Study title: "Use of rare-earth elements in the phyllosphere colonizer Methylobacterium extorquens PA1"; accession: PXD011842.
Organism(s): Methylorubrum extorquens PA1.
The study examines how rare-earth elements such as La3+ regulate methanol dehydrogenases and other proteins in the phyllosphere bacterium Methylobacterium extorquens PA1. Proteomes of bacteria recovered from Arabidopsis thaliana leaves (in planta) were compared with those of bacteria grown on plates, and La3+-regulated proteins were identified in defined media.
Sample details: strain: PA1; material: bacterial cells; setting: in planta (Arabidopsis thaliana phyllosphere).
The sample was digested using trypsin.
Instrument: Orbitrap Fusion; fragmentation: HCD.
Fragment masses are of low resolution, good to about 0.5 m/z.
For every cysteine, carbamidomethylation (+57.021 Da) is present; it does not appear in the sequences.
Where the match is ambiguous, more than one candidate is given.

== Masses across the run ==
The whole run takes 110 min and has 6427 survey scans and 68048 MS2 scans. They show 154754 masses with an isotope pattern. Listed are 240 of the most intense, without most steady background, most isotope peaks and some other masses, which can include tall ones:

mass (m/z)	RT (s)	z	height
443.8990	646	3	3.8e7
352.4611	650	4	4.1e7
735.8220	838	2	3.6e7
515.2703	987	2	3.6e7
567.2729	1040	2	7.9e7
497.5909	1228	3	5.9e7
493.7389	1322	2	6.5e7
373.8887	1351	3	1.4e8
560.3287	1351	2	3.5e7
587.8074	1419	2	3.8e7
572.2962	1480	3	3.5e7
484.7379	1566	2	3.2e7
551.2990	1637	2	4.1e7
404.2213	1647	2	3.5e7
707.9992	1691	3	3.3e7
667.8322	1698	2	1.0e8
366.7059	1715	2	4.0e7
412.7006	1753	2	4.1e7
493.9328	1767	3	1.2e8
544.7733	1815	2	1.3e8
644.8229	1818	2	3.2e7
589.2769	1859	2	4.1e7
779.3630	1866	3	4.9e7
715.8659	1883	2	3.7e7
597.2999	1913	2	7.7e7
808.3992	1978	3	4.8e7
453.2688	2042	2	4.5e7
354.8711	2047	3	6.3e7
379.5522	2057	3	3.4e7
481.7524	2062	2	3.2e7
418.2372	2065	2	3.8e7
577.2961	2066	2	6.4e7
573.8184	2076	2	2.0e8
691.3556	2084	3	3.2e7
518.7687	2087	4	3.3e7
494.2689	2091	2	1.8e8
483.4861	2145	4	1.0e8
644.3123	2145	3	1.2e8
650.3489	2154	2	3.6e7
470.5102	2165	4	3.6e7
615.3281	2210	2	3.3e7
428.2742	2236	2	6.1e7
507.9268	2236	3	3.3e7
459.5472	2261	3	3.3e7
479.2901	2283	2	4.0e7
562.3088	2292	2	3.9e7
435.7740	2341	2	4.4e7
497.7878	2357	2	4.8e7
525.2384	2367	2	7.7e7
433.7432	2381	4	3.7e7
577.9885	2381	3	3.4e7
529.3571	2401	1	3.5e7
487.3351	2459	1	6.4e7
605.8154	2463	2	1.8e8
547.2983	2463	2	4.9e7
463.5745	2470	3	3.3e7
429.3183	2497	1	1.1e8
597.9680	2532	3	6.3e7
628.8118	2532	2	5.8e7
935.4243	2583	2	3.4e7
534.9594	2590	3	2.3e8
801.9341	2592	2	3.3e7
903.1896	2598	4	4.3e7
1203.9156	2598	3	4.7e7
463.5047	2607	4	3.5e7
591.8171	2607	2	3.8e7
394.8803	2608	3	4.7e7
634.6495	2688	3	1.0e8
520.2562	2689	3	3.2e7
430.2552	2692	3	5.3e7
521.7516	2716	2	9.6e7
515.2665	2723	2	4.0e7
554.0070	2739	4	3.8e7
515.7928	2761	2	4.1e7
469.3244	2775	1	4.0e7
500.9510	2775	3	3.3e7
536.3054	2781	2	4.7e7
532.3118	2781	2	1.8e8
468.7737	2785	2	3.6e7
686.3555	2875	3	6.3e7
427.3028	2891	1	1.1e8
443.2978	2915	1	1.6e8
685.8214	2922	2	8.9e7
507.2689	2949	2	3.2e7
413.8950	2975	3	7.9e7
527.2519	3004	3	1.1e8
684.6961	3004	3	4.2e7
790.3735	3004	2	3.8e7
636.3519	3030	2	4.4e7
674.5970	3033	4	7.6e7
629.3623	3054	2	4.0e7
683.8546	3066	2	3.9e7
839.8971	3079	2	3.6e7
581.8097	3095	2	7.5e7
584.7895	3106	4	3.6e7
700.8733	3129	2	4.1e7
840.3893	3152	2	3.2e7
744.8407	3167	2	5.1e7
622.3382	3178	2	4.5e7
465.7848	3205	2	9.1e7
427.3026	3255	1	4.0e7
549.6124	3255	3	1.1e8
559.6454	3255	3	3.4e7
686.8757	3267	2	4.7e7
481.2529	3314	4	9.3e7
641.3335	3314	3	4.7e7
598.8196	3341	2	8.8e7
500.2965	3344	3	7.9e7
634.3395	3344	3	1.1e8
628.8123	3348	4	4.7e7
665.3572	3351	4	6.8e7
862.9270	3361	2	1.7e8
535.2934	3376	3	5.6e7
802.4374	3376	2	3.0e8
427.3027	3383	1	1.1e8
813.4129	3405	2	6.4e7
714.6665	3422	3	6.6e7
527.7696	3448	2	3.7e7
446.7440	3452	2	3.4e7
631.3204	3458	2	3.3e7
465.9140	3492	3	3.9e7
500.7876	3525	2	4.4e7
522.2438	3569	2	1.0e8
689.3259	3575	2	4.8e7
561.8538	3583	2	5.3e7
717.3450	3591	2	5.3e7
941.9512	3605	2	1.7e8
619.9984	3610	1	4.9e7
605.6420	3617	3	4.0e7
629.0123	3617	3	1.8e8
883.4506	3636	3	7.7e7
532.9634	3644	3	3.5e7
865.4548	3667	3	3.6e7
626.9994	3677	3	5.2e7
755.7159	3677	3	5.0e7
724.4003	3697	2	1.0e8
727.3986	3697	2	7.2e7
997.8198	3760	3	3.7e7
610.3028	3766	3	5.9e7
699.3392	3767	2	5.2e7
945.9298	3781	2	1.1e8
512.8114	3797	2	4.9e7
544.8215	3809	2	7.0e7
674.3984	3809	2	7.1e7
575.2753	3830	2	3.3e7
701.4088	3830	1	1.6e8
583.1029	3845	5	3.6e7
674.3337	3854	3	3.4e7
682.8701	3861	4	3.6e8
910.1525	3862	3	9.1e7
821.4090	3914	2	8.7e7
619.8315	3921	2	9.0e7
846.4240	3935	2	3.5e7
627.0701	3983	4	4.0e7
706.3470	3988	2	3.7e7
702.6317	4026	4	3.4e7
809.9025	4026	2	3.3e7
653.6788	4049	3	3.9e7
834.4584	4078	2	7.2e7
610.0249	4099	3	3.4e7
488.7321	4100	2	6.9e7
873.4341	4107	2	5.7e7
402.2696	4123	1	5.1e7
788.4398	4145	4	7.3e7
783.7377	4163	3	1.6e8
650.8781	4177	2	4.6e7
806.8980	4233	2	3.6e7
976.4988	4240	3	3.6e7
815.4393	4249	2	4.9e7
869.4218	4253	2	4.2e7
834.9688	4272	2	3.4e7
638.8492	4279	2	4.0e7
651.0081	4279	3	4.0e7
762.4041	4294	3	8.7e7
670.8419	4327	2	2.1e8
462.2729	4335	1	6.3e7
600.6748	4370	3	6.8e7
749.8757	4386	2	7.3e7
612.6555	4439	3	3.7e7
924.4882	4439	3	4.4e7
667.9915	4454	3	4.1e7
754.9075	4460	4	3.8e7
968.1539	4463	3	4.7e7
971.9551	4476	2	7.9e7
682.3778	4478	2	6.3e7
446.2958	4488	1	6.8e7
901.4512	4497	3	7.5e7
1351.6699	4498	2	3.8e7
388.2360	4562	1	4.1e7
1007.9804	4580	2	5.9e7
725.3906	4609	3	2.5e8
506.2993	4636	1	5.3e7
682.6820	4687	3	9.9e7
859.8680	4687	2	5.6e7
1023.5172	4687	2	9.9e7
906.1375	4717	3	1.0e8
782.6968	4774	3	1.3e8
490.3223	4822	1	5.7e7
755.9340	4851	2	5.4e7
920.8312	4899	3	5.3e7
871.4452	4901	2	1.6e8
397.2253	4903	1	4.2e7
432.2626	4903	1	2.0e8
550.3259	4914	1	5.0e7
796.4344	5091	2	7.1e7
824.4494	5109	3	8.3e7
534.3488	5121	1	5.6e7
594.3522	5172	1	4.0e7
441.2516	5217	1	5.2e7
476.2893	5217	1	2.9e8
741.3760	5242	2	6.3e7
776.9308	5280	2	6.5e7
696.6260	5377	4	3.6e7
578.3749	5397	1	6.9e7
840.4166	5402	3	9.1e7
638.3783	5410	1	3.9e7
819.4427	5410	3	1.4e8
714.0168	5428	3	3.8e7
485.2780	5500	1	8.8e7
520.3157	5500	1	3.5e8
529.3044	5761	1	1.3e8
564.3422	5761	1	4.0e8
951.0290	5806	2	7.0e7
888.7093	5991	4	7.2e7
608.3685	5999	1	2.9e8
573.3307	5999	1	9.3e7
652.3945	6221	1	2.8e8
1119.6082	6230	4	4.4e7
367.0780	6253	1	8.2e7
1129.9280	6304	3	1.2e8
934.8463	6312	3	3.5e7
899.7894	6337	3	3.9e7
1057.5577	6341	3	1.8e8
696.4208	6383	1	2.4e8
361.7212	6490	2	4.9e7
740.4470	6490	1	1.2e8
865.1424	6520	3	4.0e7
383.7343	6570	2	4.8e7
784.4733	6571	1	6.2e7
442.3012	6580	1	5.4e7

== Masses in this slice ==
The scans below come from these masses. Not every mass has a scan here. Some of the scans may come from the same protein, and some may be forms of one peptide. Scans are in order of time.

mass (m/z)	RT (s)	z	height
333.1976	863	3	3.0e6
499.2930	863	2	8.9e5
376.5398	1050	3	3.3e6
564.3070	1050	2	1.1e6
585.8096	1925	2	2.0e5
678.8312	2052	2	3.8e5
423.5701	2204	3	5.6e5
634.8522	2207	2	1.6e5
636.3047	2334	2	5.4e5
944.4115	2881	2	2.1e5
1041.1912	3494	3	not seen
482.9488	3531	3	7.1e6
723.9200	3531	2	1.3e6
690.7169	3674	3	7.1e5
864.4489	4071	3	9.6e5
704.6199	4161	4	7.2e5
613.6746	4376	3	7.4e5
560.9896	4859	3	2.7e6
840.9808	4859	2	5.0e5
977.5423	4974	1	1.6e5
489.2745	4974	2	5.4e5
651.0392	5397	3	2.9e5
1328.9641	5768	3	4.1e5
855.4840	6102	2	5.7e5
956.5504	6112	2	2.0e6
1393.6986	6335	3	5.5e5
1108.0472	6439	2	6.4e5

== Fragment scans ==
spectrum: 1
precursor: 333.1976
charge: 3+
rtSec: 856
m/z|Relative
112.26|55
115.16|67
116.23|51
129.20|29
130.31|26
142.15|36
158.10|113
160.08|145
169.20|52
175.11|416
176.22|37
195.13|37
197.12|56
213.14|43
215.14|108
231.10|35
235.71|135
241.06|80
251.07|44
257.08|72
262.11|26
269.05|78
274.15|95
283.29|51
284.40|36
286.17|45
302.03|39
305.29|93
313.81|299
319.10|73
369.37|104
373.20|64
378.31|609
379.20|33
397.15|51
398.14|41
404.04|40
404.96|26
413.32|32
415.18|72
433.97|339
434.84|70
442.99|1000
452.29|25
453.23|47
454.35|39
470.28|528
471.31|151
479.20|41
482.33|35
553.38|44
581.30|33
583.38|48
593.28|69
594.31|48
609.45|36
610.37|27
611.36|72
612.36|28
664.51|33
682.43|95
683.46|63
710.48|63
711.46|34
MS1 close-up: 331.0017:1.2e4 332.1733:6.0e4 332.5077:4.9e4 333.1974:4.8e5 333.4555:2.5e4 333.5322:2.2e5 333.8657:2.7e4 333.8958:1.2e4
What each peak is:
  442.99 y7++
  378.31 y6++
  470.28 y4
  175.11 y1
  433.97 y7-H2O++
  313.81 y5++
  471.31 y4 iso1
  235.71 y4++
  158.10 y1-NH3
  215.14 a2
  369.37 y6-H2O++
  274.15 y2
  373.20 y3
Top candidate: IEERPVVR (99%)
From: Dihydrolipoyllysine-residue succinyltransferase component of 2-oxoglutarate dehydrogenase complex (odhB, A0AAX3WJI1, Methylorubrum extorquens)

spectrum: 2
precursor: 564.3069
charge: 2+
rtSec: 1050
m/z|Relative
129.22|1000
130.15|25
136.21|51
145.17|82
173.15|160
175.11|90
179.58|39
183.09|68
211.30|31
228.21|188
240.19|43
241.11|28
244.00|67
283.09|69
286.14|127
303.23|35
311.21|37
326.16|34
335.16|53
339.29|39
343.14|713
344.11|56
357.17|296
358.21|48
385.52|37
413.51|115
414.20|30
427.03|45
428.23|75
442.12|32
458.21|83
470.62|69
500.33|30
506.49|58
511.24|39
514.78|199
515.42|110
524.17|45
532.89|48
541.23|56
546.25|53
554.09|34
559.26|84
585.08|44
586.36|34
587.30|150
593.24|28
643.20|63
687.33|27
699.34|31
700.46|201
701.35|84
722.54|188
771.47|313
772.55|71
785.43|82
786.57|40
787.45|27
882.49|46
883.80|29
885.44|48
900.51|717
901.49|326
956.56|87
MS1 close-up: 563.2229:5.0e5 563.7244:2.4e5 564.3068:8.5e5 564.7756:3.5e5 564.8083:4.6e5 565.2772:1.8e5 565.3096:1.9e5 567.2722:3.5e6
What each peak is:
  900.51 y8
  343.14 y3
  901.49 y8 iso1
  771.47 y7
  357.17 b3
  700.46 y6
  514.78 y9++
  228.21 b2
  587.30 y5
  175.11 y1
  701.35 y6 iso1
  458.21 y4
  785.43 b7
  428.23 b4
  772.55 y7 iso1
  358.21 b3 iso1
  786.57 b7 iso1
  339.29 b3-H2O
  326.16 y3-NH3
  211.30 b2-NH3
Top candidate: VKEALEDPAR (99%)
From: Dihydrolipoyllysine-residue succinyltransferase component of 2-oxoglutarate dehydrogenase complex (odhB, A0AAX3WJI1, Methylorubrum extorquens)

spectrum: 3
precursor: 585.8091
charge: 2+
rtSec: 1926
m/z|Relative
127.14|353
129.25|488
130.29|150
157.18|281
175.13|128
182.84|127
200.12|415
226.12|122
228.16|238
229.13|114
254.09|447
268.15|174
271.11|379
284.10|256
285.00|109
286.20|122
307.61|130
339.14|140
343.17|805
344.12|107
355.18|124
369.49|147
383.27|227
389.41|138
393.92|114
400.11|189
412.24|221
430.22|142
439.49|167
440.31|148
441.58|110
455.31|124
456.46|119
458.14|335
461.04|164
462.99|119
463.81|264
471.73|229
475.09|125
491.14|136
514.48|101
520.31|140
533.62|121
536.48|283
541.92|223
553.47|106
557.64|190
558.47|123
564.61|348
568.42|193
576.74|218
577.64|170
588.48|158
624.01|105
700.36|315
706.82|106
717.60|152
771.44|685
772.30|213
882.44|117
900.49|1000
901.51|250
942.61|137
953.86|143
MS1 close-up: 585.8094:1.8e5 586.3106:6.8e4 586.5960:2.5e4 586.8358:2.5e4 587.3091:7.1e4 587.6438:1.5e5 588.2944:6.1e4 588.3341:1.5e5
Against scan 2, the neutral mass is about 43.00 Da heavier. The peaks in common include that scan's y1, y3, y4, y6, y7 and y8. Shifted by that mass: scan 2's b2 to 271.11, b3 to 400.11.
What each peak is:
  900.49 y8
  343.17 y3
  771.44 y7
  254.09 b2-NH3
  271.11 b2
  458.14 y4
  700.36 y6
  157.18 y1-H2O
  901.51 y8 iso1
  228.16 y2-H2O
  383.27 b3-NH3
  576.74 precursor-H2O++
  772.30 y7 iso1
  400.11 b3
  175.13 y1
  882.44 y8-H2O
Top candidate: [Carbamyl]-VKEALEDPAR (75%) / VK[Carbamyl]EALEDPAR (10%) / none of these (15%)
Positional isomers that this scan does not fully resolve.
From: Dihydrolipoyllysine-residue succinyltransferase component of 2-oxoglutarate dehydrogenase complex (odhB, A0AAX3WJI1, Methylorubrum extorquens)

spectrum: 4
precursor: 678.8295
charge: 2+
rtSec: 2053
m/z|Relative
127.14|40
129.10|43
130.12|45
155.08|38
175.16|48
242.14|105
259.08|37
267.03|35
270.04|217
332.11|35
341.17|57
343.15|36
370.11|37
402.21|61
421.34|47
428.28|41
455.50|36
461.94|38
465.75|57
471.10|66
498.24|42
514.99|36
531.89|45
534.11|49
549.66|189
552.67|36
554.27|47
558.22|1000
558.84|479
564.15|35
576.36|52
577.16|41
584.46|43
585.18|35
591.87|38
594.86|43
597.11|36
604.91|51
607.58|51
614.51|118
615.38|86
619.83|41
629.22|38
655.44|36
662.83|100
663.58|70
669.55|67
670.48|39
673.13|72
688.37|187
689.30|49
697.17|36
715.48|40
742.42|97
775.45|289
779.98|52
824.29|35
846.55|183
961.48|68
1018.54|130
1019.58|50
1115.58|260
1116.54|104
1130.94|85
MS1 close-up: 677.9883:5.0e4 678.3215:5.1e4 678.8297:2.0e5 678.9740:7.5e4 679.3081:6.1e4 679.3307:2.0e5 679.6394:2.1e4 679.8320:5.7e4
What each peak is:
  558.22 y11++
  775.45 y7
  1115.58 y11
  688.37 y6
  846.55 y8
  1018.54 y10
  242.14 b3
  1116.54 y11 iso1
  961.48 y9
  402.21 y3
  1019.58 y10 iso1
  689.30 y6 iso1
  175.16 y1
  129.10 b2
Top candidate: GALPGDASGNDNLR (99%)
From: Urease subunit alpha (ureC, A0AAX3W9K3, Methylorubrum extorquens)

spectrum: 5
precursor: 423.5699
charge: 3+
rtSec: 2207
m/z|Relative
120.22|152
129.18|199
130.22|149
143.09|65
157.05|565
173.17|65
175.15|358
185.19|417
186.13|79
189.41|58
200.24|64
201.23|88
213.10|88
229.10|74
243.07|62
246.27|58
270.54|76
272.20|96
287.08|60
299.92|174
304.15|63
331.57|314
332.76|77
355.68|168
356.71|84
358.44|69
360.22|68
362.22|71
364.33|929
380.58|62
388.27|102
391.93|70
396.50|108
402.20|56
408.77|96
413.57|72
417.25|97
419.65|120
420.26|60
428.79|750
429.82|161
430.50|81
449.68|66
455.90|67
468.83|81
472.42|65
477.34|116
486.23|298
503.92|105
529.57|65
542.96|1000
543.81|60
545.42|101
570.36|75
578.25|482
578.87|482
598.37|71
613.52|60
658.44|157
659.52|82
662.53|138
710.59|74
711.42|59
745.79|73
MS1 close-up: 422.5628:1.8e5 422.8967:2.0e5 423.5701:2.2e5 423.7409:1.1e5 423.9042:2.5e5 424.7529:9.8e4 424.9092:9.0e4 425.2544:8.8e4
What each peak is:
  542.96 y9++
  364.33 y6++
  428.79 y7++
  157.05 a2 or y1-H2O
  578.25 y10++
  185.19 b2
  175.15 y1
  486.23 y8++
  477.34 y8-H2O++
  417.25 y3
  304.15 y2
Top candidate: LALDEPGRIER (99%)
From: Alpha/beta hydrolase (BK022_24990, A0A1S1P0F9, Methylorubrum extorquens)

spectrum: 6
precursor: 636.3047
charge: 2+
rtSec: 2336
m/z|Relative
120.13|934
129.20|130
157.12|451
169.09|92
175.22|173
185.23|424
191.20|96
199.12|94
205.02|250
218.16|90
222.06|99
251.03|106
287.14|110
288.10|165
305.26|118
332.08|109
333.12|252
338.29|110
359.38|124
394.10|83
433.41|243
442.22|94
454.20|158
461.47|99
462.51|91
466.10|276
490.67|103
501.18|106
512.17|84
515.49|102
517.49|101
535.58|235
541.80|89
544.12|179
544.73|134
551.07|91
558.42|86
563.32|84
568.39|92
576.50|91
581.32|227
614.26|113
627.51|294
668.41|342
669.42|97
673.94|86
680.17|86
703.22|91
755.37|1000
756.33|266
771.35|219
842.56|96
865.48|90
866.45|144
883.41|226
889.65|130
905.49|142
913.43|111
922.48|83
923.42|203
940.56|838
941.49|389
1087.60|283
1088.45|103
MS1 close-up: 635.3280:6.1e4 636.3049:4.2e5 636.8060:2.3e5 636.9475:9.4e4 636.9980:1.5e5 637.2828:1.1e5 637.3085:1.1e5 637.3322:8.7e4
What each peak is:
  755.37 y6
  120.13 Imm-F
  940.56 y8
  157.12 a2 or y1-H2O
  185.23 b2
  941.49 y8 iso1
  668.41 y5
  627.51 precursor-H2O++
  1087.60 y9
  756.33 y6 iso1
  581.32 y4
  883.41 y7
  175.22 y1
  866.45 y7-NH3
  338.29 y2
  1088.45 y9 iso1
  517.49 b5
  669.42 y5 iso1
  865.48 y7-H2O
  563.32 y4-H2O
  922.48 y8-H2O
Top candidate: LAFGQSSDQYR (99%)
From: Basic membrane lipoprotein (TK0001_4269, A0A2N9AU67, Methylorubrum extorquens)

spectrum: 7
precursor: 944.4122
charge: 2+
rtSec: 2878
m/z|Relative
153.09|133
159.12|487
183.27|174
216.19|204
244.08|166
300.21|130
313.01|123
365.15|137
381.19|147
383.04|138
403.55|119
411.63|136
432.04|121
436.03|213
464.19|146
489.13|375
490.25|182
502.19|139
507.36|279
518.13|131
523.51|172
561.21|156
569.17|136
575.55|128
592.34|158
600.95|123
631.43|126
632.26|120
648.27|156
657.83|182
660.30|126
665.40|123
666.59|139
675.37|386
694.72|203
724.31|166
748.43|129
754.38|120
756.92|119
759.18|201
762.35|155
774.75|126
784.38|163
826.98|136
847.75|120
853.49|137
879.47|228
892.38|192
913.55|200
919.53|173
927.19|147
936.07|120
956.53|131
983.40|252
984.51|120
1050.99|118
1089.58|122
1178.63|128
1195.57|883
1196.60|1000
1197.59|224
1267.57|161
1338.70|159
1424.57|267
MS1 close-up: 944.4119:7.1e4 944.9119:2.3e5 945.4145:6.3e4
What each peak is:
  1195.57 y12
  159.12 Imm-W
  675.37 b7-H2O
  1424.57 y15
  983.40 y10
  436.03 a4
  762.35 a8
  381.19 y3
  464.19 b4
  665.40 a7
  984.51 y10 iso1
Top candidate: GYGWSAAPDSGSGENAYAK (40%) / none of these (60%)
From: Alpha/beta hydrolase (BK022_24990, A0A1S1P0F9, Methylorubrum extorquens), if the peptide is right

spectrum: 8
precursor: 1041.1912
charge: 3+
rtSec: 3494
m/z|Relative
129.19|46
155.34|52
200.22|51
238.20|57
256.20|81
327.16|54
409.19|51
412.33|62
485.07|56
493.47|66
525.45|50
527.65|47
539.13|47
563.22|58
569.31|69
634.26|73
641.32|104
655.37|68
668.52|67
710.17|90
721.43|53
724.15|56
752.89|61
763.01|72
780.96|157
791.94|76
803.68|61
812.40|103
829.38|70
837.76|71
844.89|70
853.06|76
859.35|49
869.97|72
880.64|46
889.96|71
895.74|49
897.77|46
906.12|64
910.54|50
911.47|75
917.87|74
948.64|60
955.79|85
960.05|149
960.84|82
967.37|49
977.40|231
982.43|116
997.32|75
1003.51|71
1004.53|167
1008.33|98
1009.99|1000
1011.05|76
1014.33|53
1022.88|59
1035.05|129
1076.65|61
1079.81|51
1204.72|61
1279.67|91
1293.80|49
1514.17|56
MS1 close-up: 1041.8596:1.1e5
What each peak is: none
Top candidate: no reliable match

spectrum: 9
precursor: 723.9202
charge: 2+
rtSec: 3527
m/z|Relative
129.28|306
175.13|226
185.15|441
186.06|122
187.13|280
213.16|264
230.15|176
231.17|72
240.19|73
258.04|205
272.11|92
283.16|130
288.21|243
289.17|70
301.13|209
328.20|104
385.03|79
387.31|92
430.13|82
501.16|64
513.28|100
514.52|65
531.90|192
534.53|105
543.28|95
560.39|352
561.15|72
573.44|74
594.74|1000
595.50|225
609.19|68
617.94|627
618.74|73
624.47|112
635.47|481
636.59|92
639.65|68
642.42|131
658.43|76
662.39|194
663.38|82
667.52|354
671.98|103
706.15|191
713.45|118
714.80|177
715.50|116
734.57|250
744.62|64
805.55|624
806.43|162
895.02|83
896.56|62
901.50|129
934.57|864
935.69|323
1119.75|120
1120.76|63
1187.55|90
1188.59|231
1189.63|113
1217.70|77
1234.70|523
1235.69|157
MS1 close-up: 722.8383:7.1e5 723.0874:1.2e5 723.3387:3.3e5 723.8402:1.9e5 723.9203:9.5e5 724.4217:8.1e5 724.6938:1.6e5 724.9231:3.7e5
What each peak is:
  934.57 y8
  617.94 y11++
  805.55 y7
  1234.70 y11
  635.47 y5
  185.15 a2
  667.52 y12++
  560.39 y10++
  935.69 y8 iso1
  213.16 b2
  734.57 y6
  175.13 y1
  531.90 y9++
  714.80 precursor-H2O++
  806.43 y7 iso1
  1235.69 y11 iso1
  642.42 b6
  1119.75 y10
  713.45 b7
  328.20 b3
  513.28 b5
  387.31 y3
  636.59 y5 iso1
  1217.70 y11-NH3
  658.43 y12-H2O++
  1120.76 y10 iso1
  896.56 b9-NH3
Top candidate: IVDGKEAVTFLVR (99%)
From: Dihydrolipoyllysine-residue succinyltransferase component of 2-oxoglutarate dehydrogenase complex (odhB, A0AAX3WJI1, Methylorubrum extorquens)

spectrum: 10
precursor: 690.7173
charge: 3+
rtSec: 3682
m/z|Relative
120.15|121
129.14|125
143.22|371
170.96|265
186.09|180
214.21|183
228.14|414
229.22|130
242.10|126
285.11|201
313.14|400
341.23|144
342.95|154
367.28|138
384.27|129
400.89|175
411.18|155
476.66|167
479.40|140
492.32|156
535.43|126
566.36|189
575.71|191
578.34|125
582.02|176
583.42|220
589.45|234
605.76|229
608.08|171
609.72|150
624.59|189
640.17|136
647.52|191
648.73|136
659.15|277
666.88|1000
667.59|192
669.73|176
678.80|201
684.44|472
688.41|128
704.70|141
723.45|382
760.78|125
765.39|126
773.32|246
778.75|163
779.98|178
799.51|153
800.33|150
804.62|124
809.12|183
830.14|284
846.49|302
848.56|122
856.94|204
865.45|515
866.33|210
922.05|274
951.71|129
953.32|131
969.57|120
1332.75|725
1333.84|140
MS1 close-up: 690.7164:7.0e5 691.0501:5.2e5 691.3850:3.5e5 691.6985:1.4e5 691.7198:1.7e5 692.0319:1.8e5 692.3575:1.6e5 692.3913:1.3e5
What each peak is:
  666.88 y12++
  1332.75 y12
  865.45 y16++
  228.14 b3
  313.14 b7++ or a4
  723.45 y13++
  143.22 a2
  846.49 y7
  922.05 y17++
  773.32 y14++
  492.32 y4
  341.23 b4
  1333.84 y12 iso1
  129.14 y1-H2O
  120.15 Imm-F
Top candidate: VAGLANVLPSSTNPTRPFTK (99%)
From: Urease subunit alpha (ureC, A0AAX3W9K3, Methylorubrum extorquens)

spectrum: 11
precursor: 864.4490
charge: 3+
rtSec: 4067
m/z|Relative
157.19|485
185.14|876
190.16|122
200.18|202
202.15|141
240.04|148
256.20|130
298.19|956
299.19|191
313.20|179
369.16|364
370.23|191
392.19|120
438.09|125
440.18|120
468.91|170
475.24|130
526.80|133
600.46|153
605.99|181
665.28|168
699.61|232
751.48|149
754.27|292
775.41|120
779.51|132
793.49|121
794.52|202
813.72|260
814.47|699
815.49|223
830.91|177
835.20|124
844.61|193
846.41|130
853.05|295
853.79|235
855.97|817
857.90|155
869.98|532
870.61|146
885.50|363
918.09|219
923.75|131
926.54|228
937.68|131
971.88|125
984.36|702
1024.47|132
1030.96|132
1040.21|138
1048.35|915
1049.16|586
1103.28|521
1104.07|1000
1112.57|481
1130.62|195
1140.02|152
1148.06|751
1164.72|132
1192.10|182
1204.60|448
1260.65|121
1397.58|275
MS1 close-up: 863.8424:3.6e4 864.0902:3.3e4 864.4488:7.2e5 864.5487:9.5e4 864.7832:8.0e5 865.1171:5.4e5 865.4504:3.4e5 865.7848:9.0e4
What each peak is:
  298.19 b3
  1048.35 y20++
  185.14 b2
  1148.06 y22++
  984.36 y18++
  814.47 y7
  869.98 y16++
  157.19 a2
  1204.60 y23++
  369.16 b4
  885.50 y8
  813.72 y15++
  926.54 y17++
  815.49 y7 iso1
  1260.65 y24++
Top candidate: ALLAQGADILTQHTDSAAPLQEAEK (99%)
From: Basic membrane lipoprotein (TK0001_4269, A0A2N9AU67, Methylorubrum extorquens)

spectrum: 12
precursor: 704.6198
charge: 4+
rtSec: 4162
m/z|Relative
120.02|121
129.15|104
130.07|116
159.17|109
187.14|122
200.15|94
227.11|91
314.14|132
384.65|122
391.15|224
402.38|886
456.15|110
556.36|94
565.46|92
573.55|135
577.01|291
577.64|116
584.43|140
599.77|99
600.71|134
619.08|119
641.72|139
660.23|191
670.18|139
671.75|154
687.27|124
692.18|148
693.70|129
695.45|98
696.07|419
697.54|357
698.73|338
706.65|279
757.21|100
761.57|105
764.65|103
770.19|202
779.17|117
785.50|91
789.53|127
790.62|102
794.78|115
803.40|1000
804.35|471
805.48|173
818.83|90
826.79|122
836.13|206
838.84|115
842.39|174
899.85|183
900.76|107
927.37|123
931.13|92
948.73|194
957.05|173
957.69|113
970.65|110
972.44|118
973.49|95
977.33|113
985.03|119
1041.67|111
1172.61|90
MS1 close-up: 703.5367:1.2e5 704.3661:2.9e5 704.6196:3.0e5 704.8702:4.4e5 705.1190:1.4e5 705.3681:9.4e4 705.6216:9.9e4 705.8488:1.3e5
What each peak is:
  803.40 y7
  402.38 y7++
  804.35 y7 iso1
  697.54 b7
  391.15 y3
  770.19 b15-H2O++
  957.05 b18++
  584.43 b6
  573.55 y10++
  120.02 Imm-F
  779.17 b15++
  200.15 b2
Top candidate: KALAEALPGKVETTFLENVPEADSER selected as M+1 (99%)
From: Basic membrane lipoprotein (TK0001_4269, A0A2N9AU67, Methylorubrum extorquens)

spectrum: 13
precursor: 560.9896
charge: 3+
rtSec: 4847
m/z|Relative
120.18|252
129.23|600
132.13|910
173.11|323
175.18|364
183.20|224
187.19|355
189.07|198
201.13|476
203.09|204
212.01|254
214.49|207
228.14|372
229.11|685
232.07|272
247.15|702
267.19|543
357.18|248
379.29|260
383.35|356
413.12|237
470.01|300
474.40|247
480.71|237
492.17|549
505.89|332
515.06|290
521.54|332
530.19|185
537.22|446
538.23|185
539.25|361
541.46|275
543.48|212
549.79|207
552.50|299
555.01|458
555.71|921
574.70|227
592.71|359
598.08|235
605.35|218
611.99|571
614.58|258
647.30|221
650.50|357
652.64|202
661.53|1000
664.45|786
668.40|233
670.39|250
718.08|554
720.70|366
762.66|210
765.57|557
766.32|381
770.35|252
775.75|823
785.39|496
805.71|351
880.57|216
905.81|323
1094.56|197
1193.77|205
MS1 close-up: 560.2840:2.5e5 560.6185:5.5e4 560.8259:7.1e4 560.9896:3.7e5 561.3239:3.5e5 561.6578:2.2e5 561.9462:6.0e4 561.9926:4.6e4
Compared with scan 2, this peptide measures about 553.35 Da heavier. The peaks in common include that scan's b2, b3 and b7.
What each peak is:
  661.53 b12++
  132.13 y1
  775.75 b14++
  247.15 y2
  611.99 b11++
  718.08 b13++
  785.39 b7
  228.14 b2
  541.46 b5
  670.39 b6
  357.18 b3
  214.49 b4++
Top candidate: VKEALEDPARLVLDL (99%)
From: Dihydrolipoyllysine-residue succinyltransferase component of 2-oxoglutarate dehydrogenase complex (odhB, A0AAX3WJI1, Methylorubrum extorquens)

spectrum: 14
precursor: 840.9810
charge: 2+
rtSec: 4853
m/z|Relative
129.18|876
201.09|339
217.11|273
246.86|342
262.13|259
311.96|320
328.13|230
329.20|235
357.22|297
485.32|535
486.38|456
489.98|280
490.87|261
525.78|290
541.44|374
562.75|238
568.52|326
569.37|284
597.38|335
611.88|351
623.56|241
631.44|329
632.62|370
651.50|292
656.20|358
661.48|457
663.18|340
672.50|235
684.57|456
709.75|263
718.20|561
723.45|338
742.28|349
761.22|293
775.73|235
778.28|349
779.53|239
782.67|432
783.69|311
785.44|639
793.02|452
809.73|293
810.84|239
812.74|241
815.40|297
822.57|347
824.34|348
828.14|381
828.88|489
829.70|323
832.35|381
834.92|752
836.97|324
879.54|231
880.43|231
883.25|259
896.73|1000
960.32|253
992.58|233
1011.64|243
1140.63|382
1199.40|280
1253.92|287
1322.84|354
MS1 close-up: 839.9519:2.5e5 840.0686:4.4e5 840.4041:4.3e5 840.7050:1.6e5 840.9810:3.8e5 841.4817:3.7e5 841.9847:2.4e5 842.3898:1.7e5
The same neutral mass as scan 13, in a different charge state and at about the same time. Shared peaks include scan 13's b3, b5, b7, b11++, b12++ and b14++.
What each peak is:
  896.73 y8
  785.44 b7
  661.48 b12++
  1140.63 y10
  832.35 precursor-H2O++
  541.44 b5
  611.88 b11++
  663.18 y12++
  357.22 b3
  1253.92 y11
  1011.64 y9
  329.20 a3
  775.73 b14++
  879.54 y8-NH3
Top candidate: VKEALEDPARLVLDL (98%)
From: Dihydrolipoyllysine-residue succinyltransferase component of 2-oxoglutarate dehydrogenase complex (odhB, A0AAX3WJI1, Methylorubrum extorquens)

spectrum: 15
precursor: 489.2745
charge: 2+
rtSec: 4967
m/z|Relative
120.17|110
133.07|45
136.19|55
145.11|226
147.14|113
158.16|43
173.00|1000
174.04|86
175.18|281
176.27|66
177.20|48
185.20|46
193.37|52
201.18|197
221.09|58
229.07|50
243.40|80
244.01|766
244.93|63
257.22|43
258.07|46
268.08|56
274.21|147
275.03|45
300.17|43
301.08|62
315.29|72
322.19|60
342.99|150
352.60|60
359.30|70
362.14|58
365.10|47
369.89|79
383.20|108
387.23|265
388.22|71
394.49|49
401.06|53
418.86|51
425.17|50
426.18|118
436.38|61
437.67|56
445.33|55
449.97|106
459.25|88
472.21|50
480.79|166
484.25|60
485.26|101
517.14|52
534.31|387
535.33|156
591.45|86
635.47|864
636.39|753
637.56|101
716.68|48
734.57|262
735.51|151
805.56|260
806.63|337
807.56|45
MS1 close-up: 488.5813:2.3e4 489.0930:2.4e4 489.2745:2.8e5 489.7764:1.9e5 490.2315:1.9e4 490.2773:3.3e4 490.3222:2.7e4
Compared with scan 9, this peptide measures about 469.29 Da lighter. The peaks in common include scan 9's y1, y3, y5, y6 and y7. Shifted by that mass: scan 9's b6 to 173.00 (b1 here), b7 to 244.01 (b2 here).
What each peak is:
  173.00 b1
  635.47 y5
  244.01 b2
  534.31 y4
  175.18 y1
  387.23 y3
  734.57 y6
  805.56 y7
  145.11 a1
  535.33 y4 iso1
  735.51 y6 iso1
  342.99 b3
  274.21 y2
  426.18 b4-H2O
  120.17 Imm-F
  591.45 b5
  315.29 a3
  388.22 y3 iso1
  158.16 y1-NH3
  257.22 y2-NH3
Top candidate: [Carbamyl]-EAVTFLVR (90%)
From: Dihydrolipoyllysine-residue succinyltransferase component of 2-oxoglutarate dehydrogenase complex (odhB, A0AAX3WJI1, Methylorubrum extorquens)

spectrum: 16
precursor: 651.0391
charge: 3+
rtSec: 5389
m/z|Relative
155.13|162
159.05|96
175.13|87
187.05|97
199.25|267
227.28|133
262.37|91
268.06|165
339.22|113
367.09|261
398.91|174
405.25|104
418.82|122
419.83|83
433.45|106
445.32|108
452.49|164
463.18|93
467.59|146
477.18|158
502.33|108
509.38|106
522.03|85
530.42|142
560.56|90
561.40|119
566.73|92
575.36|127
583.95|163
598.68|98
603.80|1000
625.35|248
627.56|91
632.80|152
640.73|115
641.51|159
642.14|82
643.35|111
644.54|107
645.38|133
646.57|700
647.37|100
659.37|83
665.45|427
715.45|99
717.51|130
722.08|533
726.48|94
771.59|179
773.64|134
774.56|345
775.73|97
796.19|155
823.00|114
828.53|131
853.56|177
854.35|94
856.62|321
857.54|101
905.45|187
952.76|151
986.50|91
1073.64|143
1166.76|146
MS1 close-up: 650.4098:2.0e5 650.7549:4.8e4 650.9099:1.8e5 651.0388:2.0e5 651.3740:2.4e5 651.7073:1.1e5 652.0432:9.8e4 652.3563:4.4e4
What each peak is:
  603.80 y16+++
  646.57 b13++
  722.08 y12++
  665.45 y11++
  856.62 y15++
  905.45 y16++
  771.59 y13++
  853.56 y7
  398.91 y6++
  583.95 y10++
  641.51 y5-H2O
  952.76 y8
  1166.76 y10
  530.42 y4
  645.38 precursor-H2O+++
  509.38 b6
  175.13 y1
  659.37 y5
Top candidate: AAPGLVLYTLVGHELIER (99%)
From: Putative pyruvate, phosphate dikinase regulatory protein (BK022_14095, A0A1S1P4X5, Methylorubrum extorquens)

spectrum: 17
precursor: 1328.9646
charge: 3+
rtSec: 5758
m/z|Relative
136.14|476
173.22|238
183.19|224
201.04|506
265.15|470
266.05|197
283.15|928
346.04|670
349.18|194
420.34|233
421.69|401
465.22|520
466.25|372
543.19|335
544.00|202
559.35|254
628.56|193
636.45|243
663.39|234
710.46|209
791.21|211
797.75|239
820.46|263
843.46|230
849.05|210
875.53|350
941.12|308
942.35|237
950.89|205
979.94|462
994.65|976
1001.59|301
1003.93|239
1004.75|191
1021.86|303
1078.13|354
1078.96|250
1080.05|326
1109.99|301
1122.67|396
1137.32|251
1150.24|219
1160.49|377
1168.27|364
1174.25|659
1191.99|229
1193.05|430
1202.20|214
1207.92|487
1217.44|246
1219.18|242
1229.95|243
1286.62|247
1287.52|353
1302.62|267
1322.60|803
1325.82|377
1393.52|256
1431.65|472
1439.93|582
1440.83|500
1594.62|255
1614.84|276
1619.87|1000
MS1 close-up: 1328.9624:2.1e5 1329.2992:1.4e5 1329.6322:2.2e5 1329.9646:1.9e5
What each peak is: none
Top candidate: no confident match

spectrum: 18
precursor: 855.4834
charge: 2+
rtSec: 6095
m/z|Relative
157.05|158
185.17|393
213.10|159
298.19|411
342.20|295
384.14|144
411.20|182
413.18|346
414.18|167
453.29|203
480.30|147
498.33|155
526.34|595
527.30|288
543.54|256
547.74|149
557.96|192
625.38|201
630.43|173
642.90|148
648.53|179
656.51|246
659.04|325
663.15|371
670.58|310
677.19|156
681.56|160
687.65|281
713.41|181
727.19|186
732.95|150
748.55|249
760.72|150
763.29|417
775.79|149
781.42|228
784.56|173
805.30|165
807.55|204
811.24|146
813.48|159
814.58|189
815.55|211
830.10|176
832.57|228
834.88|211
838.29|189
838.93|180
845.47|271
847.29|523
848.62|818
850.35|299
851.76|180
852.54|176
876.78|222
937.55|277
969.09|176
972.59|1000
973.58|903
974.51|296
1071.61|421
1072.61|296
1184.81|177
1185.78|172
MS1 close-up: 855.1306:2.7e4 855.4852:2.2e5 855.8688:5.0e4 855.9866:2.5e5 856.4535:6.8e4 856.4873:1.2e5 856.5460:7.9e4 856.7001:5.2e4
What each peak is:
  972.59 y8
  526.34 b5
  1071.61 y9
  763.29 y13++
  298.19 b3
  185.17 b2
  1072.61 y9 iso1
  807.55 a8
  411.20 b4
  1184.81 y10
  157.05 y1-H2O or a2
  498.33 a5
Top candidate: LALLDIVPTDVQWAR (99%)
From: Alpha/beta hydrolase (BK022_24990, A0A1S1P0F9, Methylorubrum extorquens)

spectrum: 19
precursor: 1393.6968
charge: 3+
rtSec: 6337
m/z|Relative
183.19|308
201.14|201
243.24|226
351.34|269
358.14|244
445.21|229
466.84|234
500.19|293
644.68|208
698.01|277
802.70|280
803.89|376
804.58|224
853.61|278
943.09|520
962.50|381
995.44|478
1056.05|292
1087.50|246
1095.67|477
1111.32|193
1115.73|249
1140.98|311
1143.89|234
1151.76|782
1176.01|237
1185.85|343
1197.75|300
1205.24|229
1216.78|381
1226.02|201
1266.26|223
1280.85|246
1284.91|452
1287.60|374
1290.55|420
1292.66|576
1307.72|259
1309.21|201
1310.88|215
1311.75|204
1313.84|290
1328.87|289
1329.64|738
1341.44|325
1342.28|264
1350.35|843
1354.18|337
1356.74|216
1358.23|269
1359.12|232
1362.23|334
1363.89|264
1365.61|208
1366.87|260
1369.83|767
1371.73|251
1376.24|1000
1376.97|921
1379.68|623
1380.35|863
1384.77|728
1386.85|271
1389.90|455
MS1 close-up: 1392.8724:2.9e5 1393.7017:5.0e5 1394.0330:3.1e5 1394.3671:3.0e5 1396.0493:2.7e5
What each peak is:
  1095.67 y10
  183.19 b2-H2O
  500.19 y4
  802.70 y15++
  1280.85 y12
  1365.61 a13
  201.14 b2
Top candidate: LSIDEMQGGTFTITNGGIYGSLMSTPILNAPQSGILGMHR selected as M+1 (40%) / none of these (60%)
From: Dihydrolipoyllysine-residue succinyltransferase component of 2-oxoglutarate dehydrogenase complex (odhB, A0AAX3WJI1, Methylorubrum extorquens), if the peptide is right

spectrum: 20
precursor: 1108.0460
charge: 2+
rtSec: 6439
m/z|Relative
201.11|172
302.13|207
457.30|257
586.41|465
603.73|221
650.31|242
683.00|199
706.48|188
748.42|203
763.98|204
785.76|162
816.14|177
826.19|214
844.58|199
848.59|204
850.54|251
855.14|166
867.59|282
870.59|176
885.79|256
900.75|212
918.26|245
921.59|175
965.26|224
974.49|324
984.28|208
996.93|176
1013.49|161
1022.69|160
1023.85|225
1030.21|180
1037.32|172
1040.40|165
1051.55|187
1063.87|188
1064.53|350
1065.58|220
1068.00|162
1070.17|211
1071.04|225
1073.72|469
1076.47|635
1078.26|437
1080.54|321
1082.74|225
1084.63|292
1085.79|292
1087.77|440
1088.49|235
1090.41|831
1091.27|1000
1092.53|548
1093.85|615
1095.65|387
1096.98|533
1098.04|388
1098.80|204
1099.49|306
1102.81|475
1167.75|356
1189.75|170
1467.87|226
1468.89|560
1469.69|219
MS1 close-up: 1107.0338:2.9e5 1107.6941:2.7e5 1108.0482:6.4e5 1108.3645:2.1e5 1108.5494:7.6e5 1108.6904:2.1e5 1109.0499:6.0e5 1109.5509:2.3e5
What each peak is:
  586.41 y6
  1095.65 y10
  1099.49 precursor-H2O++
  867.59 y8-H2O
  457.30 y5
  1467.87 y14
  748.42 b7
  201.11 b2
Top candidate: AEGDDLFPGFAPLWIEGPAGR (90%)
From: Alpha/beta hydrolase (BK022_24990, A0A1S1P0F9, Methylorubrum extorquens)

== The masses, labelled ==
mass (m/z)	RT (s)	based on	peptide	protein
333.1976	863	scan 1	IEERPVVR	odhB
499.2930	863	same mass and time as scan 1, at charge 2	IEERPVVR	odhB
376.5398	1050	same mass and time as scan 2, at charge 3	VKEALEDPAR	odhB
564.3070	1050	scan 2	VKEALEDPAR	odhB
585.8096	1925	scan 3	[Carbamyl]-VKEALEDPAR (site uncertain)	odhB
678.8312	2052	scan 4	GALPGDASGNDNLR	ureC
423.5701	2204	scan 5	LALDEPGRIER	Alpha/beta hydrolase (A0A1S1P0F9)
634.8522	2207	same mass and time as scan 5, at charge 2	LALDEPGRIER	Alpha/beta hydrolase (A0A1S1P0F9)
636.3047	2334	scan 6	LAFGQSSDQYR	Basic membrane lipoprotein (A0A2N9AU67)
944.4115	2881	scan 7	GYGWSAAPDSGSGENAYAK (only a guess)	Alpha/beta hydrolase (A0A1S1P0F9), if the peptide is right
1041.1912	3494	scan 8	no label	-
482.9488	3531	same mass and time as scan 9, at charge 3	IVDGKEAVTFLVR	odhB
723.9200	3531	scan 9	IVDGKEAVTFLVR	odhB
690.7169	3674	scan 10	VAGLANVLPSSTNPTRPFTK	ureC
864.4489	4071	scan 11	ALLAQGADILTQHTDSAAPLQEAEK	Basic membrane lipoprotein (A0A2N9AU67)
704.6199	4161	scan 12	KALAEALPGKVETTFLENVPEADSER selected as M+1	Basic membrane lipoprotein (A0A2N9AU67)
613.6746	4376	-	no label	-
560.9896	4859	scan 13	VKEALEDPARLVLDL	odhB
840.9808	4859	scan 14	VKEALEDPARLVLDL	odhB
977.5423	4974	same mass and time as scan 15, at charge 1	[Carbamyl]-EAVTFLVR	odhB
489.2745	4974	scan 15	[Carbamyl]-EAVTFLVR	odhB
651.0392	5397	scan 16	AAPGLVLYTLVGHELIER	Putative pyruvate, phosphate dikinase regulatory protein (A0A1S1P4X5)
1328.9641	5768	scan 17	no label	-
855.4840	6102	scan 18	LALLDIVPTDVQWAR	Alpha/beta hydrolase (A0A1S1P0F9)
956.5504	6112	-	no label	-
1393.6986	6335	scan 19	LSIDEMQGGTFTITNGGIYGSLMSTPILNAPQSGILGMHR selected as M+1 (only a guess)	odhB, if the peptide is right
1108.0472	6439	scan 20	AEGDDLFPGFAPLWIEGPAGR	Alpha/beta hydrolase (A0A1S1P0F9)

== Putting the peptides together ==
- Scans 1, 2, 3, 9, 13, 14 and 15: 5 peptides of Dihydrolipoyllysine-residue succinyltransferase component of 2-oxoglutarate dehydrogenase complex (odhB, A0AAX3WJI1, Methylorubrum extorquens). These scans cover residues 388-395 and 415-442 of its 442 residues. Scan 19 may belong here too.
- Scans 4 and 10: 2 peptides of Urease subunit alpha (ureC, A0AAX3W9K3, Methylorubrum extorquens). These scans cover residues 294-313 and 393-406 of its 575 residues.
- Scans 5, 18 and 20: 3 peptides of Alpha/beta hydrolase (BK022_24990, A0A1S1P0F9, Methylorubrum extorquens). These scans cover residues 2-22 and 121-146 of its 305 residues. Scan 7 may belong here too.
- Scans 6, 11 and 12: 3 peptides of Basic membrane lipoprotein (TK0001_4269, A0A2N9AU67, Methylorubrum extorquens). These scans cover residues 122-147, 273-297 and 301-311 of its 426 residues.